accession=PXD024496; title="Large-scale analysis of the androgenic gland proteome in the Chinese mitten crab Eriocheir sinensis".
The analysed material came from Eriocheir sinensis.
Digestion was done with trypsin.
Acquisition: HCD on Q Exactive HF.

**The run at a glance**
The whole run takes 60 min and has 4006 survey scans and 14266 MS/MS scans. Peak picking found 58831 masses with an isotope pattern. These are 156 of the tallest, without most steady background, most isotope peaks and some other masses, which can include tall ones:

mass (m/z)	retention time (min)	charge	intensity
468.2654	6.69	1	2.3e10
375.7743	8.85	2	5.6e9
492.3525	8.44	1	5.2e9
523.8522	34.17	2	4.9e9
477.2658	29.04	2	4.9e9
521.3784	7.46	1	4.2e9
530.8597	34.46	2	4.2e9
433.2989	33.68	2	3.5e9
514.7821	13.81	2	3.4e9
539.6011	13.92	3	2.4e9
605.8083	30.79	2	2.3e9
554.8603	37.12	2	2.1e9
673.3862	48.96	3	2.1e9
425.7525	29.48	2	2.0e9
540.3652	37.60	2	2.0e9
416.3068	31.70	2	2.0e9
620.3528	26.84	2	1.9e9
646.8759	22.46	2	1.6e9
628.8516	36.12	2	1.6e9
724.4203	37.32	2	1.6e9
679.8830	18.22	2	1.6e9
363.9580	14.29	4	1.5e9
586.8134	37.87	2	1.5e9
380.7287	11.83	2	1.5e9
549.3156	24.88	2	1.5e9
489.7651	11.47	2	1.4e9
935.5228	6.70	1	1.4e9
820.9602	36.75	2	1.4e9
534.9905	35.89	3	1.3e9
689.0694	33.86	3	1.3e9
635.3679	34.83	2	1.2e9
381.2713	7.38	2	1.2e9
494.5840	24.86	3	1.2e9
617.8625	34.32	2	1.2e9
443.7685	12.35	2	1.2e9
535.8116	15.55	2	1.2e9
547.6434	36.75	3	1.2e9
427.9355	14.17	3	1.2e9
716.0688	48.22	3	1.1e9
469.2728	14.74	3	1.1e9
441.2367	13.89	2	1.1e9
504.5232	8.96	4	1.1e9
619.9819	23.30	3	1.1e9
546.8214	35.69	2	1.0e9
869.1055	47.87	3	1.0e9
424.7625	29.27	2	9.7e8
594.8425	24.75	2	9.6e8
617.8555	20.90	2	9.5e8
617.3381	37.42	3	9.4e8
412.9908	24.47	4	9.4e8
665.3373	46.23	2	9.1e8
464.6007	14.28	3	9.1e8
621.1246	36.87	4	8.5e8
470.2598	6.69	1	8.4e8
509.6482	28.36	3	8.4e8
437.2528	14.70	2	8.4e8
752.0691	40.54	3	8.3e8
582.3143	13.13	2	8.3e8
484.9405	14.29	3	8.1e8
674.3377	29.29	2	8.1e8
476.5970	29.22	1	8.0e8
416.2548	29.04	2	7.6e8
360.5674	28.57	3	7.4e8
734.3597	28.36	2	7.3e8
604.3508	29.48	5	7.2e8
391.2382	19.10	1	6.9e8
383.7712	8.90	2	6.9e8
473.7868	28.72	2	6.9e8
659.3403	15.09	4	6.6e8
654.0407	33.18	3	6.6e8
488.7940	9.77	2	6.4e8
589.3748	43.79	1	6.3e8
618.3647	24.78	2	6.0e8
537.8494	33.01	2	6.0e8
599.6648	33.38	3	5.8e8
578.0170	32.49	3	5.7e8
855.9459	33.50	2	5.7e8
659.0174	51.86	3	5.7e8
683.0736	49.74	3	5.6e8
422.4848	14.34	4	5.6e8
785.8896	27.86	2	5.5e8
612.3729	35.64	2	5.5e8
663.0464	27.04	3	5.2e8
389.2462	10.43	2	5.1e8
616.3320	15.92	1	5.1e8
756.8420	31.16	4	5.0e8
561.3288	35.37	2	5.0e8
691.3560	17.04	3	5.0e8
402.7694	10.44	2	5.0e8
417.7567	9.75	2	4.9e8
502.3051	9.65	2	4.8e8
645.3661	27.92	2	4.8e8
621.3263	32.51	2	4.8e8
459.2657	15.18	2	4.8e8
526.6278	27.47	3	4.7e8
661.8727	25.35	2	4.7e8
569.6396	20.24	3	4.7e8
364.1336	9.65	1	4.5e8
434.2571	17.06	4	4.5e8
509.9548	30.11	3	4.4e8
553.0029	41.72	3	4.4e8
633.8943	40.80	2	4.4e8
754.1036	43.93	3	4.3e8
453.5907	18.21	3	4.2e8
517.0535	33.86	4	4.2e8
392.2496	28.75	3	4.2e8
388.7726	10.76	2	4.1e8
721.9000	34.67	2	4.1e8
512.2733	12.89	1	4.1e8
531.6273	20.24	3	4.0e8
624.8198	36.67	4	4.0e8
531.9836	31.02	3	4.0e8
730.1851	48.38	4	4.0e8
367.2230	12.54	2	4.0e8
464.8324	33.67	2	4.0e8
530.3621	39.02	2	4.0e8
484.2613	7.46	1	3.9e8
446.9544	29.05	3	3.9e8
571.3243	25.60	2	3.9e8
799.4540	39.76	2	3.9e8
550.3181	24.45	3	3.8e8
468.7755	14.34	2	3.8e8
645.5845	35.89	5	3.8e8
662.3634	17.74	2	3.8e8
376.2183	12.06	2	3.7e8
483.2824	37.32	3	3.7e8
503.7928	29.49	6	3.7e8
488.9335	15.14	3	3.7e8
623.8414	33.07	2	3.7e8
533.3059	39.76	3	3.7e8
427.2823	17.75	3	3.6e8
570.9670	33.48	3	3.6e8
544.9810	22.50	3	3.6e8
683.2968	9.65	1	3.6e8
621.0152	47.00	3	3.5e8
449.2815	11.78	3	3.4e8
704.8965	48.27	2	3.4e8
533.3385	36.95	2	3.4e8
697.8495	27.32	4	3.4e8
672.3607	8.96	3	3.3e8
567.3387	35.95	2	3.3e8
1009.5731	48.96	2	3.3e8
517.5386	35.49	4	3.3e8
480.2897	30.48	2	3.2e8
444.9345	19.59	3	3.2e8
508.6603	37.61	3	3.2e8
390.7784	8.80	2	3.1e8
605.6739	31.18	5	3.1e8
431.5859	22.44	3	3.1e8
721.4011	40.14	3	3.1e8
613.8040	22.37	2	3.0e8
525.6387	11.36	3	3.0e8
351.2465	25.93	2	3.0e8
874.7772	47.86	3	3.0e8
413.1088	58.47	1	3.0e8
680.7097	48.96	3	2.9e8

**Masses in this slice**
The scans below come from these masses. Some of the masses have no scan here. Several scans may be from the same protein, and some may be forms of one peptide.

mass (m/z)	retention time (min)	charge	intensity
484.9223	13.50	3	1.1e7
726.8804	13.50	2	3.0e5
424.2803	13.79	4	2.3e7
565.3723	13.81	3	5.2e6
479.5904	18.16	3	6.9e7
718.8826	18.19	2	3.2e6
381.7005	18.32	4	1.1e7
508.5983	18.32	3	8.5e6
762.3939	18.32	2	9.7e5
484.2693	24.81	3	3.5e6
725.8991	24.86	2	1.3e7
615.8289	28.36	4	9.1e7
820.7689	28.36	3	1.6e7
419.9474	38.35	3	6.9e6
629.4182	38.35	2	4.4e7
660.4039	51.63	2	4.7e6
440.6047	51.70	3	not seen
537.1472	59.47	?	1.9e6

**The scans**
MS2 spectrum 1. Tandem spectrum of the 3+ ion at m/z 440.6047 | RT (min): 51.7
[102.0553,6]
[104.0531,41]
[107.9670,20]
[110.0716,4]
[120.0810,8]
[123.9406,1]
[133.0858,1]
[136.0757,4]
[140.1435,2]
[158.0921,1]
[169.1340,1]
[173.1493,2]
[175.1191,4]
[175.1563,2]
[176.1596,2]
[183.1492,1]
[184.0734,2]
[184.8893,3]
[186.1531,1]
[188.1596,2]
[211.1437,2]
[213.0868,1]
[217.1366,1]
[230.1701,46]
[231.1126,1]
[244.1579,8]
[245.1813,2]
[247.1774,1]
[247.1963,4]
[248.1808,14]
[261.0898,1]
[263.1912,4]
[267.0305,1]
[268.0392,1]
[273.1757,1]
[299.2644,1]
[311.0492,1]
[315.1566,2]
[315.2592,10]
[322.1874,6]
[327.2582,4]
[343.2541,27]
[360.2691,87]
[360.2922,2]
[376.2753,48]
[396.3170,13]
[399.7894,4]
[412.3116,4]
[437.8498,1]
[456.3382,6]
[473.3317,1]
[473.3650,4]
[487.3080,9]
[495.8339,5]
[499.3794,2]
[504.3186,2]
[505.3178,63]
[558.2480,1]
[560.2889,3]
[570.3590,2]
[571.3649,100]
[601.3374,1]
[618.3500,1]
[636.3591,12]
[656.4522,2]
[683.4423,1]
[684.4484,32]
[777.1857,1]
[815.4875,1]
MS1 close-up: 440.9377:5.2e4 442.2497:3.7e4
Candidate: (tmt)-ILDLMEK(tmt) (confidence 0.98)
From: RNA helicase (A0A0D3L497, Eriocheir sinensis)
Ion assignments: 571.3649 is b3+, 505.3178 is y2+, 376.2753 is y1+, 230.1701 is cleaved tag, 104.0531 is immonium M, 684.4484 is b4+, 343.2541 is b1+, 636.3591 is y3+, 315.2592 is a1+, 487.3080 is y2-H2O+, 244.1579 is y2-H2O++, 102.0553 is immonium E, 456.3382 is b2+, 656.4522 is a4+, 618.3500 is y3-H2O+, 261.0898 is int(ME), 815.4875 is b5+

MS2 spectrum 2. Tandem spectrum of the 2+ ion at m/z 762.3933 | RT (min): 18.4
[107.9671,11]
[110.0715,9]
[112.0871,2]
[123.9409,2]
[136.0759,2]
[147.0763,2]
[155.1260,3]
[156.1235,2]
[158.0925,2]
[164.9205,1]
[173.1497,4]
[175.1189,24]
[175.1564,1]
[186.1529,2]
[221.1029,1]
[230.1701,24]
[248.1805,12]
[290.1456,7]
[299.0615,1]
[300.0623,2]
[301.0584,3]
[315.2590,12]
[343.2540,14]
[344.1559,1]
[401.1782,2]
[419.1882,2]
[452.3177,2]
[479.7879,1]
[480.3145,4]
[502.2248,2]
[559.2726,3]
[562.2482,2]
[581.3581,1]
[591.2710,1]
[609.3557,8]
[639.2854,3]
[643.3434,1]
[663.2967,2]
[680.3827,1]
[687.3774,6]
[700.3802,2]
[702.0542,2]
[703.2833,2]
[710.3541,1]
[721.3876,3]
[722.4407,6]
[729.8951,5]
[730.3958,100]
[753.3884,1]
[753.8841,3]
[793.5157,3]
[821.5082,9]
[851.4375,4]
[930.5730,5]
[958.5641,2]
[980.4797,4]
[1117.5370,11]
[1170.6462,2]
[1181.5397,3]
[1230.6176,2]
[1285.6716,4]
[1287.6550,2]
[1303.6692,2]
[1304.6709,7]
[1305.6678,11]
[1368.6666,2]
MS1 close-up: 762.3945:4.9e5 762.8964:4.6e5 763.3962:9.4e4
Candidate: (tmt)-IHELVHM(ox)EDR (confidence 0.99)
From: Cryptocyanin (A0A0A6ZD98, Eriocheir sinensis)
Ion assignments: 730.3958 is precursor-CH4SO++, 230.1701 is cleaved tag, 175.1189 is y1+, 343.2540 is b1+, 315.2590 is a1+, 1117.5370 is y9-CH4SO+, 110.0715 is immonium H, 821.5082 is b5+, 609.3557 is b3+, 290.1456 is y2+, 722.4407 is b4+, 930.5730 is a6+, 480.3145 is b2+, 851.4375 is y7-CH4SO+, 1285.6716 is b9-CH4SO+, 980.4797 is y8-CH4SO+, 1181.5397 is y9+, 639.2854 is y5-CH4SO+, 753.8841 is precursor-NH3++, 559.2726 is y9-CH4SO++, 793.5157 is a5+, 401.1782 is y3-H2O+, 112.0871 is immonium R-NH3, 452.3177 is a2+, 703.2833 is y5+, 958.5641 is b6+, 1170.6462 is b8-CH4SO+, 158.0925 is y1-NH3+, 502.2248 is y4-CH4SO+, 419.1882 is y3+, 753.3884 is precursor-H2O++, 591.2710 is y9++, 479.7879 is b6++, 581.3581 is a3+

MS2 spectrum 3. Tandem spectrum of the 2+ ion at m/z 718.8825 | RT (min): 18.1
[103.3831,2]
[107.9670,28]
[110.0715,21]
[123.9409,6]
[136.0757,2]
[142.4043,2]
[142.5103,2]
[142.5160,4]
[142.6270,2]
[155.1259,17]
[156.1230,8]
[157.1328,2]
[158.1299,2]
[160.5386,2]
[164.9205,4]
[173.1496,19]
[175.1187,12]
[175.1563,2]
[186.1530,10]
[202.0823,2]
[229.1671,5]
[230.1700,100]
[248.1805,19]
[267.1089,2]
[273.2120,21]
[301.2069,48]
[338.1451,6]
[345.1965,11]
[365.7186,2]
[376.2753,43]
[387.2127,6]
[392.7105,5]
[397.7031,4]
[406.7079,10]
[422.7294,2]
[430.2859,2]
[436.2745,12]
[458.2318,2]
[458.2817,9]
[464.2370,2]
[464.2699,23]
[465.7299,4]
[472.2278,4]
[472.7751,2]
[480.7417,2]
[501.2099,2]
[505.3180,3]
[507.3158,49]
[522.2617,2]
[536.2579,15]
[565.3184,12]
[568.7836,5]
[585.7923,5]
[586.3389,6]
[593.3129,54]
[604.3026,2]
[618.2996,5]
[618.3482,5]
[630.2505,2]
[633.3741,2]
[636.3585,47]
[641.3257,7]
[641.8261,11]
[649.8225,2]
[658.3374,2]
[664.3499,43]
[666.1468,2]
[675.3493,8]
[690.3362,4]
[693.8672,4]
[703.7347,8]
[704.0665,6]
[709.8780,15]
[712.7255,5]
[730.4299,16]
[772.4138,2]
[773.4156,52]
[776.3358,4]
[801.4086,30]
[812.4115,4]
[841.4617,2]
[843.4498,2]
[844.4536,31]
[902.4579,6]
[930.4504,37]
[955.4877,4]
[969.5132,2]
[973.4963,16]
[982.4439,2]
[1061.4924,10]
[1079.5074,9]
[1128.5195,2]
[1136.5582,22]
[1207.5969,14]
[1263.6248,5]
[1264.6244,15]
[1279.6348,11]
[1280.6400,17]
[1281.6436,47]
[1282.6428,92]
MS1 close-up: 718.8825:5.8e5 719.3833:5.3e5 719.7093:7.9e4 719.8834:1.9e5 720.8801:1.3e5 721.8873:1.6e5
Candidate: (tmt)-AYEAHEMK(tmt) (confidence 0.99)
From: Cryptocyanin (A0A0A6ZD98, Eriocheir sinensis)
Ion assignments: 230.1700 is cleaved tag, 593.3129 is b3+, 773.4156 is y4+, 507.3158 is y2+, 301.2069 is b1+, 636.3585 is y3+, 664.3499 is b4+, 376.2753 is y1+, 930.4504 is b6+, 844.4536 is y5+, 801.4086 is b5+, 464.2699 is b2+, 1136.5582 is y7+, 273.2120 is a1+, 110.0715 is immonium H, 973.4963 is y6+, 709.8780 is precursor-H2O++, 565.3184 is a3+, 436.2745 is a2+, 1061.4924 is b7+, 338.1451 is int(EAH), 387.2127 is y4++, 902.4579 is a6+, 618.3482 is y3-H2O+, 568.7836 is y7++, 465.7299 is b6++, 955.4877 is y6-H2O+, 136.0757 is immonium Y, 267.1089 is int(HE), 501.2099 is int(YEAH), 422.7294 is y5++

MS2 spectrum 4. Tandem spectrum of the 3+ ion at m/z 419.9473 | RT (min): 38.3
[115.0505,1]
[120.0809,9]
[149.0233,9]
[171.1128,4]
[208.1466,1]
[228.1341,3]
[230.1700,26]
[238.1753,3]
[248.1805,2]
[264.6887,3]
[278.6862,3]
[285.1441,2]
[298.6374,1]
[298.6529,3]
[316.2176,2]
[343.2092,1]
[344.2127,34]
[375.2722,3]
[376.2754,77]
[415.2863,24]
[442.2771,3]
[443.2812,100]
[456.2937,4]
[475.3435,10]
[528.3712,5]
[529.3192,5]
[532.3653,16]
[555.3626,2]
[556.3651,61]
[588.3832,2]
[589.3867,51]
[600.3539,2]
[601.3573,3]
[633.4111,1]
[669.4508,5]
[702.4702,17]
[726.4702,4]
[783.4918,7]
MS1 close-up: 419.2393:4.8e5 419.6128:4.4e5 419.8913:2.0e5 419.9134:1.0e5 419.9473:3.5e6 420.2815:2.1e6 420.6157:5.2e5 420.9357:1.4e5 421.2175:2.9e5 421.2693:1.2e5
Candidate: (tmt)-NVILGGVK(tmt) (confidence 0.99)
From: E1 ubiquitin-activating enzyme (M9NPG8, Eriocheir sinensis)
Ion assignments: 443.2812 is b2+, 376.2754 is y1+, 556.3651 is b3+, 589.3867 is y4+, 344.2127 is b1+, 230.1700 is cleaved tag, 415.2863 is a2+, 702.4702 is y5+, 532.3653 is y3+, 475.3435 is y2+, 783.4918 is b6+, 669.4508 is b4+, 528.3712 is a3+, 171.1128 is int(LG), 726.4702 is b5+, 238.1753 is y2++, 228.1341 is int(LGG), 316.2176 is a1+, 115.0505 is int(GG)

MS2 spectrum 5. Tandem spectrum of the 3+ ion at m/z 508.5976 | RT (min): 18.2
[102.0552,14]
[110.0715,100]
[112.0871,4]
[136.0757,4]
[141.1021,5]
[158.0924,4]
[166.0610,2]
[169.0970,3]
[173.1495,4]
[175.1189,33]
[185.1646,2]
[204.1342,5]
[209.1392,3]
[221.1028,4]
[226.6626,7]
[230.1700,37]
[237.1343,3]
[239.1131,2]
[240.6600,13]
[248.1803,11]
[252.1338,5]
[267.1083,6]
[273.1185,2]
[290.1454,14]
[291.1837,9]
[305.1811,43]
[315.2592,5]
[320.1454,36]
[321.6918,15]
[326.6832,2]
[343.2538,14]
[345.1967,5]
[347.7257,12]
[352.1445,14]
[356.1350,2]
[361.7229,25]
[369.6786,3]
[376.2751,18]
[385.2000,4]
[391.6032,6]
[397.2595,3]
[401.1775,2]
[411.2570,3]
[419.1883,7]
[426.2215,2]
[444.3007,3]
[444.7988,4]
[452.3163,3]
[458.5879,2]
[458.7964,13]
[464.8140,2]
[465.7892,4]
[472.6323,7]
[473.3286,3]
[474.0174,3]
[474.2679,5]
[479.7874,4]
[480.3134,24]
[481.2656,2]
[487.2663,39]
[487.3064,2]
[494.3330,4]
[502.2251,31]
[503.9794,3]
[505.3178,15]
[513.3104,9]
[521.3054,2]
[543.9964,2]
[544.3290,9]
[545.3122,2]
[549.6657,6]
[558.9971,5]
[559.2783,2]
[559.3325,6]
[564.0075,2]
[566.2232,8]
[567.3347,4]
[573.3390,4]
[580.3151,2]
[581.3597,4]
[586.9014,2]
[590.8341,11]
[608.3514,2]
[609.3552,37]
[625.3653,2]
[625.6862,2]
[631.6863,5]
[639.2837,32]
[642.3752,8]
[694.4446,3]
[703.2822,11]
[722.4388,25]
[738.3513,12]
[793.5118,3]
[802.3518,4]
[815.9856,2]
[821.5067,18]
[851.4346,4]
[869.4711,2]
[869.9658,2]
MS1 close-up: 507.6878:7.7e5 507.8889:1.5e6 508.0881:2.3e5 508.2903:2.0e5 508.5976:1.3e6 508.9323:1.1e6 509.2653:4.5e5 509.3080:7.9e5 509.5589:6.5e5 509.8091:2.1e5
Same neutral mass as scan 2, in a different charge state and at about the same time. Recurring here: scan 2's b3+, b4+, b5+, b6++, y1+, y2+, y3+ and y5+.
Candidate: (tmt)-IHELVHM(ox)EDR (confidence 0.99)
From: Cryptocyanin (A0A0A6ZD98, Eriocheir sinensis)
Ion assignments: 110.0715 is immonium H, 305.1811 is b3++, 487.2663 is precursor-CH4SO+++, 609.3552 is b3+, 230.1700 is cleaved tag, 320.1454 is y5-CH4SO++, 175.1189 is y1+, 639.2837 is y5-CH4SO+, 502.2251 is y4-CH4SO+, 722.4388 is b4+, 361.7229 is b4++, 480.3134 is b2+, 821.5067 is b5+, 343.2538 is b1+, 102.0552 is immonium E, 290.1454 is y2+, 352.1445 is y5++, 240.6600 is b2++, 738.3513 is y6-CH4SO+, 703.2822 is y5+, 566.2232 is y4+, 419.1883 is y3+, 267.1083 is int(HE), 315.2592 is a1+, 158.0924 is y1-NH3+, 479.7874 is b6++, 112.0871 is immonium R-NH3, 802.3518 is y6+, 851.4346 is y7-CH4SO+, 581.3597 is a3+, 237.1343 is int(VH), 411.2570 is b5++, 793.5118 is a5+, 694.4446 is a4+, 452.3163 is a2+, 209.1392 is int(VH-CO), 239.1131 is int(HE-CO), 273.1185 is y2-NH3+, 401.1775 is y3-H2O+

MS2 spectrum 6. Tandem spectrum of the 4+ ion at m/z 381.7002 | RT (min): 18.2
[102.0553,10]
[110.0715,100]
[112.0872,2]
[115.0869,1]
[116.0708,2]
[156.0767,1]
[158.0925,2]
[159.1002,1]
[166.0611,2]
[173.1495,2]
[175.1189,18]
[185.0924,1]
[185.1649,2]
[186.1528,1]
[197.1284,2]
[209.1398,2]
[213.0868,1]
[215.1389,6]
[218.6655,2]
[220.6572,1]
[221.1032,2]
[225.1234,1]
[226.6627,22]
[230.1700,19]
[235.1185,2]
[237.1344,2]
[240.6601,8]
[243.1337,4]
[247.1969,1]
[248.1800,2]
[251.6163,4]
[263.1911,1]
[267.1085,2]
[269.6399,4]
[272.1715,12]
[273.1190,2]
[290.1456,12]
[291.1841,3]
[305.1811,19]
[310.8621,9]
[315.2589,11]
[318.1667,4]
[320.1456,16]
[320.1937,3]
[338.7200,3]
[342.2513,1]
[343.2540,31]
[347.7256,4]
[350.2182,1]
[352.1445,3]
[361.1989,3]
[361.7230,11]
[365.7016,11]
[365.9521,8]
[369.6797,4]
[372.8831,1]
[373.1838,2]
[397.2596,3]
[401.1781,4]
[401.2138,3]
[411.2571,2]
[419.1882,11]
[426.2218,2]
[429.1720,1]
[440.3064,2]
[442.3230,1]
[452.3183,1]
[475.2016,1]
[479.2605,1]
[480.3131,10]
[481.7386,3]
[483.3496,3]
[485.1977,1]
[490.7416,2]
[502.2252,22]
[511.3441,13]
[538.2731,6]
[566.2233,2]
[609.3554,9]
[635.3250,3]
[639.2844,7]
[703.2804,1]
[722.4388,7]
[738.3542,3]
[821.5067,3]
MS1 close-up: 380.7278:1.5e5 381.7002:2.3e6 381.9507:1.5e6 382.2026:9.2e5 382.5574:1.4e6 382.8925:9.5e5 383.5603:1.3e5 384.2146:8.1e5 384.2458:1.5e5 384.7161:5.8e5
Same neutral mass as scan 2, at another charge and at about the same time. The peaks in common include that scan's b2+, b3+, b4+, b5+, y1+, y2+, y3+ and y5+.
Candidate: (tmt)-IHELVHM(ox)EDR (confidence 0.99)
From: Cryptocyanin (A0A0A6ZD98, Eriocheir sinensis)
Ion assignments: 110.0715 is immonium H, 343.2540 is b1+, 502.2252 is y4-CH4SO+, 305.1811 is b3++, 230.1700 is cleaved tag, 175.1189 is y1+, 320.1456 is y5-CH4SO++, 290.1456 is y2+, 365.7016 is precursor-CH4SO++++, 419.1882 is y3+, 361.7230 is b4++, 315.2589 is a1+, 480.3131 is b2+, 102.0553 is immonium E, 609.3554 is b3+, 240.6601 is b2++, 365.9521 is precursor-CH4SO++++ isotope, 639.2844 is y5-CH4SO+, 722.4388 is b4+, 215.1389 is int(EL-CO), 243.1337 is int(EL), 401.1781 is y3-H2O+, 352.1445 is y5++, 821.5067 is b5+, 320.1937 is b6+++, 738.3542 is y6-CH4SO+, 158.0925 is y1-NH3+, 273.1190 is y2-NH3+, 411.2571 is b5++, 566.2233 is y4+, 112.0872 is immonium R-NH3, 267.1085 is int(HE), 237.1344 is int(VH), 209.1398 is int(VH-CO), 703.2804 is y5+, 225.1234 is int(EL-H2O), 350.2182 is int(LVH), 452.3183 is a2+, 479.2605 is int(HELV)

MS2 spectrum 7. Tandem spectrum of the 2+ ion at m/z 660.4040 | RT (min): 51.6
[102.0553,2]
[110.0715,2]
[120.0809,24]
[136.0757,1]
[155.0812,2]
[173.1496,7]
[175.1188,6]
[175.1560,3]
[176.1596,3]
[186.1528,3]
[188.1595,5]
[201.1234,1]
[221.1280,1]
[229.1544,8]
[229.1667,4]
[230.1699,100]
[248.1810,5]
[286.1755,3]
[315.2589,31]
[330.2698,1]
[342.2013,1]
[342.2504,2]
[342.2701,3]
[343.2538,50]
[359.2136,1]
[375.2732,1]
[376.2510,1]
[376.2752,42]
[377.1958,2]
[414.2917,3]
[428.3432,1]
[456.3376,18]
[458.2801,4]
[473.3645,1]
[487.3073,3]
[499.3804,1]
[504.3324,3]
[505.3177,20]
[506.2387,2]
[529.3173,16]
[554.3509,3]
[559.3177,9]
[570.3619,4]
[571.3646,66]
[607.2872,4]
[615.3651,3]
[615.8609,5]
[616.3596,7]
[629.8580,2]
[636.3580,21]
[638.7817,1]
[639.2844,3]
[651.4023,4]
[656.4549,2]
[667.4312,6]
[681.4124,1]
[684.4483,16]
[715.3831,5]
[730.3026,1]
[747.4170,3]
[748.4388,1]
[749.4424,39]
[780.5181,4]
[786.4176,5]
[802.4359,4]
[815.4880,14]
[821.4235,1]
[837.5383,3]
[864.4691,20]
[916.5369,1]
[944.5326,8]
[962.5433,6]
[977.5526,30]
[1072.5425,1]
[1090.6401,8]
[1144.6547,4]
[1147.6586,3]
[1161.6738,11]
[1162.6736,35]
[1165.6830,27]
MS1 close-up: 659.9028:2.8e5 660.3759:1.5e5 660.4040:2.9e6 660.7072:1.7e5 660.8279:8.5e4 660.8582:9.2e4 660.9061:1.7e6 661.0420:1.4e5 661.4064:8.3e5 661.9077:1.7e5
Same neutral mass as scan 1, at another charge and at about the same time. Recurring here: that scan's b1+, b2+, b3+, b4+, b5+, y1+, y2+ and y3+.
Candidate: (tmt)-ILDLMEK(tmt) (confidence 0.98)
From: RNA helicase (A0A0D3L497, Eriocheir sinensis)
Ion assignments: 230.1699 is cleaved tag, 571.3646 is b3+, 343.2538 is b1+, 376.2752 is y1+, 749.4424 is y4+, 315.2589 is a1+, 977.5526 is y6+, 636.3580 is y3+, 864.4691 is y5+, 505.3177 is y2+, 456.3376 is b2+, 684.4483 is b4+, 815.4880 is b5+, 944.5326 is b6+, 651.4023 is precursor-H2O++, 487.3073 is y2-H2O+, 656.4549 is a4+, 102.0553 is immonium E, 916.5369 is a6+, 342.2013 is int(LDL), 428.3432 is a2+

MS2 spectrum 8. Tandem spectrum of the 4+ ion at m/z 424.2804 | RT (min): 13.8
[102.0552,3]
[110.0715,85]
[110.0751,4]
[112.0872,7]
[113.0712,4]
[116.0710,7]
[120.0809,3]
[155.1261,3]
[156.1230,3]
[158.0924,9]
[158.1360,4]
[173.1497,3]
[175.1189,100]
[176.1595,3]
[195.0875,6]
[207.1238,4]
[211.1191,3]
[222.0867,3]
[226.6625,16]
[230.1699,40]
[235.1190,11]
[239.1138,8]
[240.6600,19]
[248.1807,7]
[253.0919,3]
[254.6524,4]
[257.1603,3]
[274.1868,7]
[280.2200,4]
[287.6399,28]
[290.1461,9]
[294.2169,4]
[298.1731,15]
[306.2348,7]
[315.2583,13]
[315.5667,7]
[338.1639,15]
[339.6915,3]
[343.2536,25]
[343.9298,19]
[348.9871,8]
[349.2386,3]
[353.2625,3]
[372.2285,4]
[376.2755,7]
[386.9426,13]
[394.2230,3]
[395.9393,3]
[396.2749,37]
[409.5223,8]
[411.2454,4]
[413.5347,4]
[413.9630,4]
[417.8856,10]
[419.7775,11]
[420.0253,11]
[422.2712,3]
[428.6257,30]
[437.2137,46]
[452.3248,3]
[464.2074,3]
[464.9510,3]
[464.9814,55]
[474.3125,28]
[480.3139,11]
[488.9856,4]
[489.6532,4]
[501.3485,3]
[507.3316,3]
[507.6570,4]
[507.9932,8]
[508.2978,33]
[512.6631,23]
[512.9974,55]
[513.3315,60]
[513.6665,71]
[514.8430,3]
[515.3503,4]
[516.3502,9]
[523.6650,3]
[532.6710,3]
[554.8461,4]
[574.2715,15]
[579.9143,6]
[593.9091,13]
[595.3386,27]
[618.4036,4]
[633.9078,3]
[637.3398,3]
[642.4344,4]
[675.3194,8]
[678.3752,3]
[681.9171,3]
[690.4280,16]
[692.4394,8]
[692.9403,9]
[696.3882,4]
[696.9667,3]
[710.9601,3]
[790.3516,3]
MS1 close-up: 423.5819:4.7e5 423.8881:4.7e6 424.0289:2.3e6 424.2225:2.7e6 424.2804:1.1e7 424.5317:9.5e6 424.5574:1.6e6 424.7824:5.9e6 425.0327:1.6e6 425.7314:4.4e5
Candidate: (tmt)-K(tmt)K(tmt)IEPHVR (confidence 0.99)
From: E1 ubiquitin-activating enzyme (M9NPG8, Eriocheir sinensis)
Ion assignments: 175.1189 is y1+, 110.0715 is immonium H, 230.1699 is cleaved tag, 396.2749 is b4+++, 508.2978 is y4+, 428.6257 is b5+++, 474.3125 is b6+++, 593.9091 is b4++, 420.0253 is precursor-NH3++++, 419.7775 is precursor-H2O++++, 158.0924 is y1-NH3+, 112.0872 is immonium R-NH3, 274.1868 is y2+, 315.5667 is b2+++, 642.4344 is b5++, 411.2454 is y3+, 294.2169 is b1++, 254.6524 is y4++, 507.3316 is b7+++, 257.1603 is y2-NH3+, 102.0552 is immonium E, 394.2230 is y3-NH3+, 353.2625 is b3+++, 710.9601 is b6++, 637.3398 is y5+

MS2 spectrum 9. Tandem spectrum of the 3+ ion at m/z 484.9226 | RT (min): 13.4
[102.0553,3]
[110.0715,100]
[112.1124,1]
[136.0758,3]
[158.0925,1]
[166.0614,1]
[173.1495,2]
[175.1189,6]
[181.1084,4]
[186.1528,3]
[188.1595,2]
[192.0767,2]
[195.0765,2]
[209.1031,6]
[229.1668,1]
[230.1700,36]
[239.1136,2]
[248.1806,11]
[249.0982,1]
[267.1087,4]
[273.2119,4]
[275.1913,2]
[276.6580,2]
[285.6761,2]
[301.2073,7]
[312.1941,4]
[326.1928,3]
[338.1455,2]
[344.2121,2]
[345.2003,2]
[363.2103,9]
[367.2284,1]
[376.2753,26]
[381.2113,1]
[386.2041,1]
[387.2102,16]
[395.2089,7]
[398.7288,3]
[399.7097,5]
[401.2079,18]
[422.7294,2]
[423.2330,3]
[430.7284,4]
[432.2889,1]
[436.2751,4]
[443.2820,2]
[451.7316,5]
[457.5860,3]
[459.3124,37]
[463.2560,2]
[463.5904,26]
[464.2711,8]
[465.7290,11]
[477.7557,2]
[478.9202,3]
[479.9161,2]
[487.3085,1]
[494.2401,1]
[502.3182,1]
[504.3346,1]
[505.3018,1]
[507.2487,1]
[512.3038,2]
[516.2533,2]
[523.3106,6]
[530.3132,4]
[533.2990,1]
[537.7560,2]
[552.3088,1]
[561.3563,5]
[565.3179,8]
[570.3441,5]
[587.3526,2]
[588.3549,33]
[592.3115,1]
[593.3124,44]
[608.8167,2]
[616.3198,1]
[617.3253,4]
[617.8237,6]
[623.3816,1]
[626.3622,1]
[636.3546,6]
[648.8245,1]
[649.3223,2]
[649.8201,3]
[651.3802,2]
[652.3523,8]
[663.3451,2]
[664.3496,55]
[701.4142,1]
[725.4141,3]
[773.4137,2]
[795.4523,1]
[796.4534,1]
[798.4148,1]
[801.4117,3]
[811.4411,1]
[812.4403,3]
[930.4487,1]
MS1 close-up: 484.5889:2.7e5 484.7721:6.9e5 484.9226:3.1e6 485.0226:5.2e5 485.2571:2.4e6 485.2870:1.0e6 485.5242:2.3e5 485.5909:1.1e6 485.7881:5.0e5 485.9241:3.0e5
Compared with scan 3, the neutral mass is about 16.00 Da heavier. The peaks in common include that scan's b1+, b2+, b3+, b4+, b5+, b6+, b6++ and y1+. Moved by the same mass, divided by the ion's charge: that scan's y2+ to 523.3106, y3+ to 652.3523, y4++ to 395.2089, y5++ to 430.7284.
Candidate: (tmt)-AYEAHEM(ox)K(tmt) (confidence 0.99)
From: Cryptocyanin (A0A0A6ZD98, Eriocheir sinensis)
Ion assignments: 110.0715 is immonium H, 664.3496 is b4+, 593.3124 is b3+, 459.3124 is y2-CH4SO+, 230.1700 is cleaved tag, 588.3549 is y3-CH4SO+, 376.2753 is y1+, 463.5904 is precursor-CH4SO+++, 401.2079 is b5++, 465.7290 is b6++, 363.2103 is y4-CH4SO++, 464.2711 is b2+, 652.3523 is y3+, 565.3179 is a3+, 395.2089 is y4++, 301.2073 is b1+, 636.3546 is a4+, 523.3106 is y2+, 209.1031 is int(AH), 267.1087 is int(HE), 273.2119 is a1+, 430.7284 is y5++, 181.1084 is int(AH-CO), 436.2751 is a2+, 478.9202 is precursor-H2O+++, 102.0553 is immonium E, 136.0758 is immonium Y, 398.7288 is y5-CH4SO++, 801.4117 is b5+, 725.4141 is y4-CH4SO+, 239.1136 is int(HE-CO), 338.1455 is int(EAH), 773.4137 is a5+, 796.4534 is y5-CH4SO+, 249.0982 is int(HE-H2O), 930.4487 is b6+, 505.3018 is y2-H2O+, 386.2041 is y4-H2O++

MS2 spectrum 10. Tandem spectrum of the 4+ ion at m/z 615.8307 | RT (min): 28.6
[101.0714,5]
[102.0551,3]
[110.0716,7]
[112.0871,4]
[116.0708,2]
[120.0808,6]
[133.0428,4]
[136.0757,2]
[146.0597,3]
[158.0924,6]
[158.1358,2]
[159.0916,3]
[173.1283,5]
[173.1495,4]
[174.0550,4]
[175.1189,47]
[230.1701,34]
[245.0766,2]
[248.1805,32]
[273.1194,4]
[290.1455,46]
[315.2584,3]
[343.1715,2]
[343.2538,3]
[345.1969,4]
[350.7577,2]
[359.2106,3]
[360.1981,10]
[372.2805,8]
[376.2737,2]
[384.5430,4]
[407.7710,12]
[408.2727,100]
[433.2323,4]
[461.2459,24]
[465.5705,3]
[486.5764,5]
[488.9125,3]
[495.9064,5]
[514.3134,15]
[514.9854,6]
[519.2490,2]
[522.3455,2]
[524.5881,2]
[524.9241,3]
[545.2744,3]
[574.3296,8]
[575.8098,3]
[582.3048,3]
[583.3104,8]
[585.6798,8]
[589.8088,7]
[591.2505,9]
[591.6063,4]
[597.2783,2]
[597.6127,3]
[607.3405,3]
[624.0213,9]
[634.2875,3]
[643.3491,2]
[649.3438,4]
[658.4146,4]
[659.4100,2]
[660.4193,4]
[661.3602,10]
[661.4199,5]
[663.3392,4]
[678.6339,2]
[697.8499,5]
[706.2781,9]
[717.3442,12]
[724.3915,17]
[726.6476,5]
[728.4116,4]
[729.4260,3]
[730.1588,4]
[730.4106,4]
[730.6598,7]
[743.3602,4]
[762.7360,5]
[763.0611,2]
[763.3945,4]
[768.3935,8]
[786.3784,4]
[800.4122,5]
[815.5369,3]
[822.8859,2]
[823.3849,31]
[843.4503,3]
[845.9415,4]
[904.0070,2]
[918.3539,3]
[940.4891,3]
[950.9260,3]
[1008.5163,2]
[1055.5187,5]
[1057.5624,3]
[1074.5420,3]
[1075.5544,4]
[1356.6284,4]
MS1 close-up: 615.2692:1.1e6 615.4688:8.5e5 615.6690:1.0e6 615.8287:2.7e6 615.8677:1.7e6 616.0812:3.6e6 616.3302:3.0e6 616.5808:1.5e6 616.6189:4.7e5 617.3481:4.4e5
Candidate: (tmt)-IK(tmt)DPDASK(tmt)PDDWDDR (confidence 0.90)
From: Calreticulin (A0A193DUV8, Eriocheir sinensis)
Ion assignments: 408.2727 is b3++, 175.1189 is y1+, 290.1455 is y2+, 230.1701 is cleaved tag, 823.3849 is y12++, 724.3915 is b13+++, 514.3134 is b5++, 717.3442 is y10++, 591.2505 is y4+, 624.0213 is b11+++, 706.2781 is y5+, 585.6798 is b10+++, 158.0924 is y1-NH3+, 514.9854 is b8+++, 762.7360 is b14+++, 728.4116 is int(PDASK(tmt)), 112.0871 is immonium R-NH3, 273.1194 is y2-NH3+, 315.2584 is a1+, 159.0916 is immonium W, 918.3539 is y7+, 815.5369 is b3+, 343.2538 is b1+, 350.7577 is b2++

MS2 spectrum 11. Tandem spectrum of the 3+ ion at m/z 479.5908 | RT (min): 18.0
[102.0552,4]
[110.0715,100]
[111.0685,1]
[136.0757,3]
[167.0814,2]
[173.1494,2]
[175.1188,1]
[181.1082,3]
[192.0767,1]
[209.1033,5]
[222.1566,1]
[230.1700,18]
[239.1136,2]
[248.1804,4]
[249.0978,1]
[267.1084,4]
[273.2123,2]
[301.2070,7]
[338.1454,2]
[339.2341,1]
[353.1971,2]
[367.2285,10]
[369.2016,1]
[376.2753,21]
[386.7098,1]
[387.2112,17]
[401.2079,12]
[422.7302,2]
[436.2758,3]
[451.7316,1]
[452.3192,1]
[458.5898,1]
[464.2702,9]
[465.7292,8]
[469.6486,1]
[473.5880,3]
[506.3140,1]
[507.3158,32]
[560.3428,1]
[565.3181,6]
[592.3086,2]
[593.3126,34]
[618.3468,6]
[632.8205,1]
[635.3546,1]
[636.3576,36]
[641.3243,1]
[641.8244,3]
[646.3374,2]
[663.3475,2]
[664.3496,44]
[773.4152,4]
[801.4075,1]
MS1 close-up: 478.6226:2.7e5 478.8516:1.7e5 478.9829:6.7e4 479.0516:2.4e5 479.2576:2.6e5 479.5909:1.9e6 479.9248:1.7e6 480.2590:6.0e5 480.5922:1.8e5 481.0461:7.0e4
The same neutral mass as scan 3, at another charge and at about the same time. Shared peaks include scan 3's b5+, b6++, y1+, y2+, y3+, y4+, y4++ and y5++.
Candidate: (tmt)-AYEAHEMK(tmt) (confidence 0.99)
From: Cryptocyanin (A0A0A6ZD98, Eriocheir sinensis)
Ion assignments: 110.0715 is immonium H, 664.3496 is b4+, 636.3576 is y3+, 593.3126 is b3+, 507.3158 is y2+, 376.2753 is y1+, 230.1700 is cleaved tag, 387.2112 is y4++, 401.2079 is b5++, 464.2702 is b2+, 465.7292 is b6++, 301.2070 is b1+, 565.3181 is a3+, 618.3468 is y3-H2O+, 209.1033 is int(AH), 102.0552 is immonium E, 773.4152 is y4+, 267.1084 is int(HE), 136.0757 is immonium Y, 181.1082 is int(AH-CO), 473.5880 is precursor-H2O+++, 436.2758 is a2+, 273.2123 is a1+, 239.1136 is int(HE-CO), 422.7302 is y5++, 646.3374 is b4-H2O+, 338.1454 is int(EAH), 249.0978 is int(HE-H2O), 801.4075 is b5+

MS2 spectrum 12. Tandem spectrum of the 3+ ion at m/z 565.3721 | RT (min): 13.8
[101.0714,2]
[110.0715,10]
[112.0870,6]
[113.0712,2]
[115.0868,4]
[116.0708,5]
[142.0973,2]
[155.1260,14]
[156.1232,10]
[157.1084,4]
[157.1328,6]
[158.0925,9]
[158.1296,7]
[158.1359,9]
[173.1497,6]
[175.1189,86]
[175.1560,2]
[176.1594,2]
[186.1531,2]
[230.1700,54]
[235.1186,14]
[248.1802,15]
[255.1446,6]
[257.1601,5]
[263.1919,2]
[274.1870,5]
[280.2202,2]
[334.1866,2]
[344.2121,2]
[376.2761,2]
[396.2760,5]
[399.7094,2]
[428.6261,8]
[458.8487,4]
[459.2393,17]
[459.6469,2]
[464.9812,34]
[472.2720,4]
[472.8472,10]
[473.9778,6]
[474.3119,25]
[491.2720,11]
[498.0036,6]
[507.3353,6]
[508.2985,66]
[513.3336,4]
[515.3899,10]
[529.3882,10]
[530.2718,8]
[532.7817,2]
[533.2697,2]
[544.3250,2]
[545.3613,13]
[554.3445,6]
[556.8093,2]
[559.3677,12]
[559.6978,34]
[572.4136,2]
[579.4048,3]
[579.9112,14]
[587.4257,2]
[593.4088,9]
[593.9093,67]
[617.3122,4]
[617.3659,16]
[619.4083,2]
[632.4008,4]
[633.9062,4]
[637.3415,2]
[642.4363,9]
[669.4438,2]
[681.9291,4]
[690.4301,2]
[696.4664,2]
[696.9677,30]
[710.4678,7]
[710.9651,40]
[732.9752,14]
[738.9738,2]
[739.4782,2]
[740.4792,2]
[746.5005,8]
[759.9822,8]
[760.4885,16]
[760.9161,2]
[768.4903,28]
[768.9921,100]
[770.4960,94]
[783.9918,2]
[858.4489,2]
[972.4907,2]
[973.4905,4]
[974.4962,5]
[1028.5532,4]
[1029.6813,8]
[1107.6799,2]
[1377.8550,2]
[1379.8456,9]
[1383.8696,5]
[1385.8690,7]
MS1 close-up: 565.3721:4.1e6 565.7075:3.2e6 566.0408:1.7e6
Same neutral mass as scan 8, in a different charge state and at about the same time. Recurring here: scan 8's b4++, b5++, b6++, y1+, y2+, y4+ and y5+.
Candidate: (tmt)-K(tmt)K(tmt)IEPHVR (confidence 0.99)
From: E1 ubiquitin-activating enzyme (M9NPG8, Eriocheir sinensis)
Ion assignments: 175.1189 is y1+, 593.9093 is b4++, 508.2985 is y4+, 230.1700 is cleaved tag, 710.9651 is b6++, 559.6978 is precursor-NH3+++, 559.3677 is precursor-H2O+++, 491.2720 is y4-NH3+, 110.0715 is immonium H, 472.8472 is b2++, 529.3882 is b3++, 158.0925 is y1-NH3+, 642.4363 is b5++, 112.0870 is immonium R-NH3, 554.3445 is y7++, 257.1601 is y2-NH3+, 274.1870 is y2+, 157.1084 is y1-H2O+, 587.4257 is b1+, 334.1866 is int(PHV), 1107.6799 is y7+, 637.3415 is y5+

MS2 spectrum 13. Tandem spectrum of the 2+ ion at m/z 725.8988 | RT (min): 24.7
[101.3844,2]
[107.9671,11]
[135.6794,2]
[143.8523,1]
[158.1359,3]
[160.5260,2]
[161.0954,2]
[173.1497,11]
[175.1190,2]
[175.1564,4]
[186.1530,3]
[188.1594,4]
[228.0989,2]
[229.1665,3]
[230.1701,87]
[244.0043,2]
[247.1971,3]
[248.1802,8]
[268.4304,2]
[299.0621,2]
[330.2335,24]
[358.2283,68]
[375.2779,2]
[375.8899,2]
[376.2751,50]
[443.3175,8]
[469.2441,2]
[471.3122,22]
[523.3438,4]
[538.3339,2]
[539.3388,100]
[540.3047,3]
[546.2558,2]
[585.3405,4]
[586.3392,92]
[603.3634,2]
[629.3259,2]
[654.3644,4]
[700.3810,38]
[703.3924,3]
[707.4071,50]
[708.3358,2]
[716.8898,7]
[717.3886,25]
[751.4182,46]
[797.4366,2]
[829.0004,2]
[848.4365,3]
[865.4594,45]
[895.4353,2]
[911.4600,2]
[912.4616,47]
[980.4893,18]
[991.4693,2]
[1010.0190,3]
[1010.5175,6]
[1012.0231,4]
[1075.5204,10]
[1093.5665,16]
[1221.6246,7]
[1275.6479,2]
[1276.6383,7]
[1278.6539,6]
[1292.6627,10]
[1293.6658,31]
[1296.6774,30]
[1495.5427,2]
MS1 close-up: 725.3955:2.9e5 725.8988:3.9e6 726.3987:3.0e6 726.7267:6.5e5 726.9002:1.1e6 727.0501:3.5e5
Candidate: (tmt)-QIDNPDYK(tmt) (confidence 0.99)
From: Calreticulin (A0A193DUV8, Eriocheir sinensis)
Ion assignments: 539.3388 is y2+, 586.3392 is b3+, 230.1701 is cleaved tag, 358.2283 is b1+, 376.2751 is y1+, 912.4616 is b6+, 751.4182 is y4+, 865.4594 is y5+, 700.3810 is b4+, 717.3886 is precursor-NH3++, 330.2335 is a1+, 471.3122 is b2+, 980.4893 is y6+, 1093.5665 is y7+, 1075.5204 is b7+, 443.3175 is a2+, 716.8898 is precursor-H2O++, 654.3644 is y3+, 848.4365 is y5-NH3+, 895.4353 is b6-NH3+, 797.4366 is b5+

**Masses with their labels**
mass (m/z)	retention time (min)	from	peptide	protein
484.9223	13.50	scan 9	(tmt)-AYEAHEM(ox)K(tmt)	Cryptocyanin (A0A0A6ZD98)
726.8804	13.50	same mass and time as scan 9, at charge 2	(tmt)-AYEAHEM(ox)K(tmt)	Cryptocyanin (A0A0A6ZD98)
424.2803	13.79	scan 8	(tmt)-K(tmt)K(tmt)IEPHVR	E1 ubiquitin-activating enzyme (M9NPG8)
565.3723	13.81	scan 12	(tmt)-K(tmt)K(tmt)IEPHVR	E1 ubiquitin-activating enzyme (M9NPG8)
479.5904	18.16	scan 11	(tmt)-AYEAHEMK(tmt)	Cryptocyanin (A0A0A6ZD98)
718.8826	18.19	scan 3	(tmt)-AYEAHEMK(tmt)	Cryptocyanin (A0A0A6ZD98)
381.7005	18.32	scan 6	(tmt)-IHELVHM(ox)EDR	Cryptocyanin (A0A0A6ZD98)
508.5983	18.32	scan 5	(tmt)-IHELVHM(ox)EDR	Cryptocyanin (A0A0A6ZD98)
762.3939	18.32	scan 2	(tmt)-IHELVHM(ox)EDR	Cryptocyanin (A0A0A6ZD98)
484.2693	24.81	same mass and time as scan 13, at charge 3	(tmt)-QIDNPDYK(tmt)	Calreticulin (A0A193DUV8)
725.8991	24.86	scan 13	(tmt)-QIDNPDYK(tmt)	Calreticulin (A0A193DUV8)
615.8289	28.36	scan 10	(tmt)-IK(tmt)DPDASK(tmt)PDDWDDR	Calreticulin (A0A193DUV8)
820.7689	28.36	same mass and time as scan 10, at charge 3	(tmt)-IK(tmt)DPDASK(tmt)PDDWDDR	Calreticulin (A0A193DUV8)
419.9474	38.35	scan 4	(tmt)-NVILGGVK(tmt)	E1 ubiquitin-activating enzyme (M9NPG8)
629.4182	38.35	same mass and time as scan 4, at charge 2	(tmt)-NVILGGVK(tmt)	E1 ubiquitin-activating enzyme (M9NPG8)
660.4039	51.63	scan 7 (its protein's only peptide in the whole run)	(tmt)-ILDLMEK(tmt)	RNA helicase (A0A0D3L497) (rests on one peptide)
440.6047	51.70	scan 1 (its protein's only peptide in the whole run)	(tmt)-ILDLMEK(tmt)	RNA helicase (A0A0D3L497) (rests on one peptide)
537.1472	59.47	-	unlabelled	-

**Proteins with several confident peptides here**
- Scans 2, 3, 5, 6, 9 and 11: 2 peptides of Cryptocyanin (A0A0A6ZD98, Eriocheir sinensis). These scans cover residues 178-185 and 311-320 of its 678 residues.
- Scans 4, 8 and 12: 2 peptides of E1 ubiquitin-activating enzyme (M9NPG8, Eriocheir sinensis). These scans cover residues 76-83 and 1003-1010 of its 1037 residues.
- Scans 10 and 13: 2 peptides of Calreticulin (A0A193DUV8, Eriocheir sinensis). These scans cover residues 206-220 and 277-284 of its 406 residues.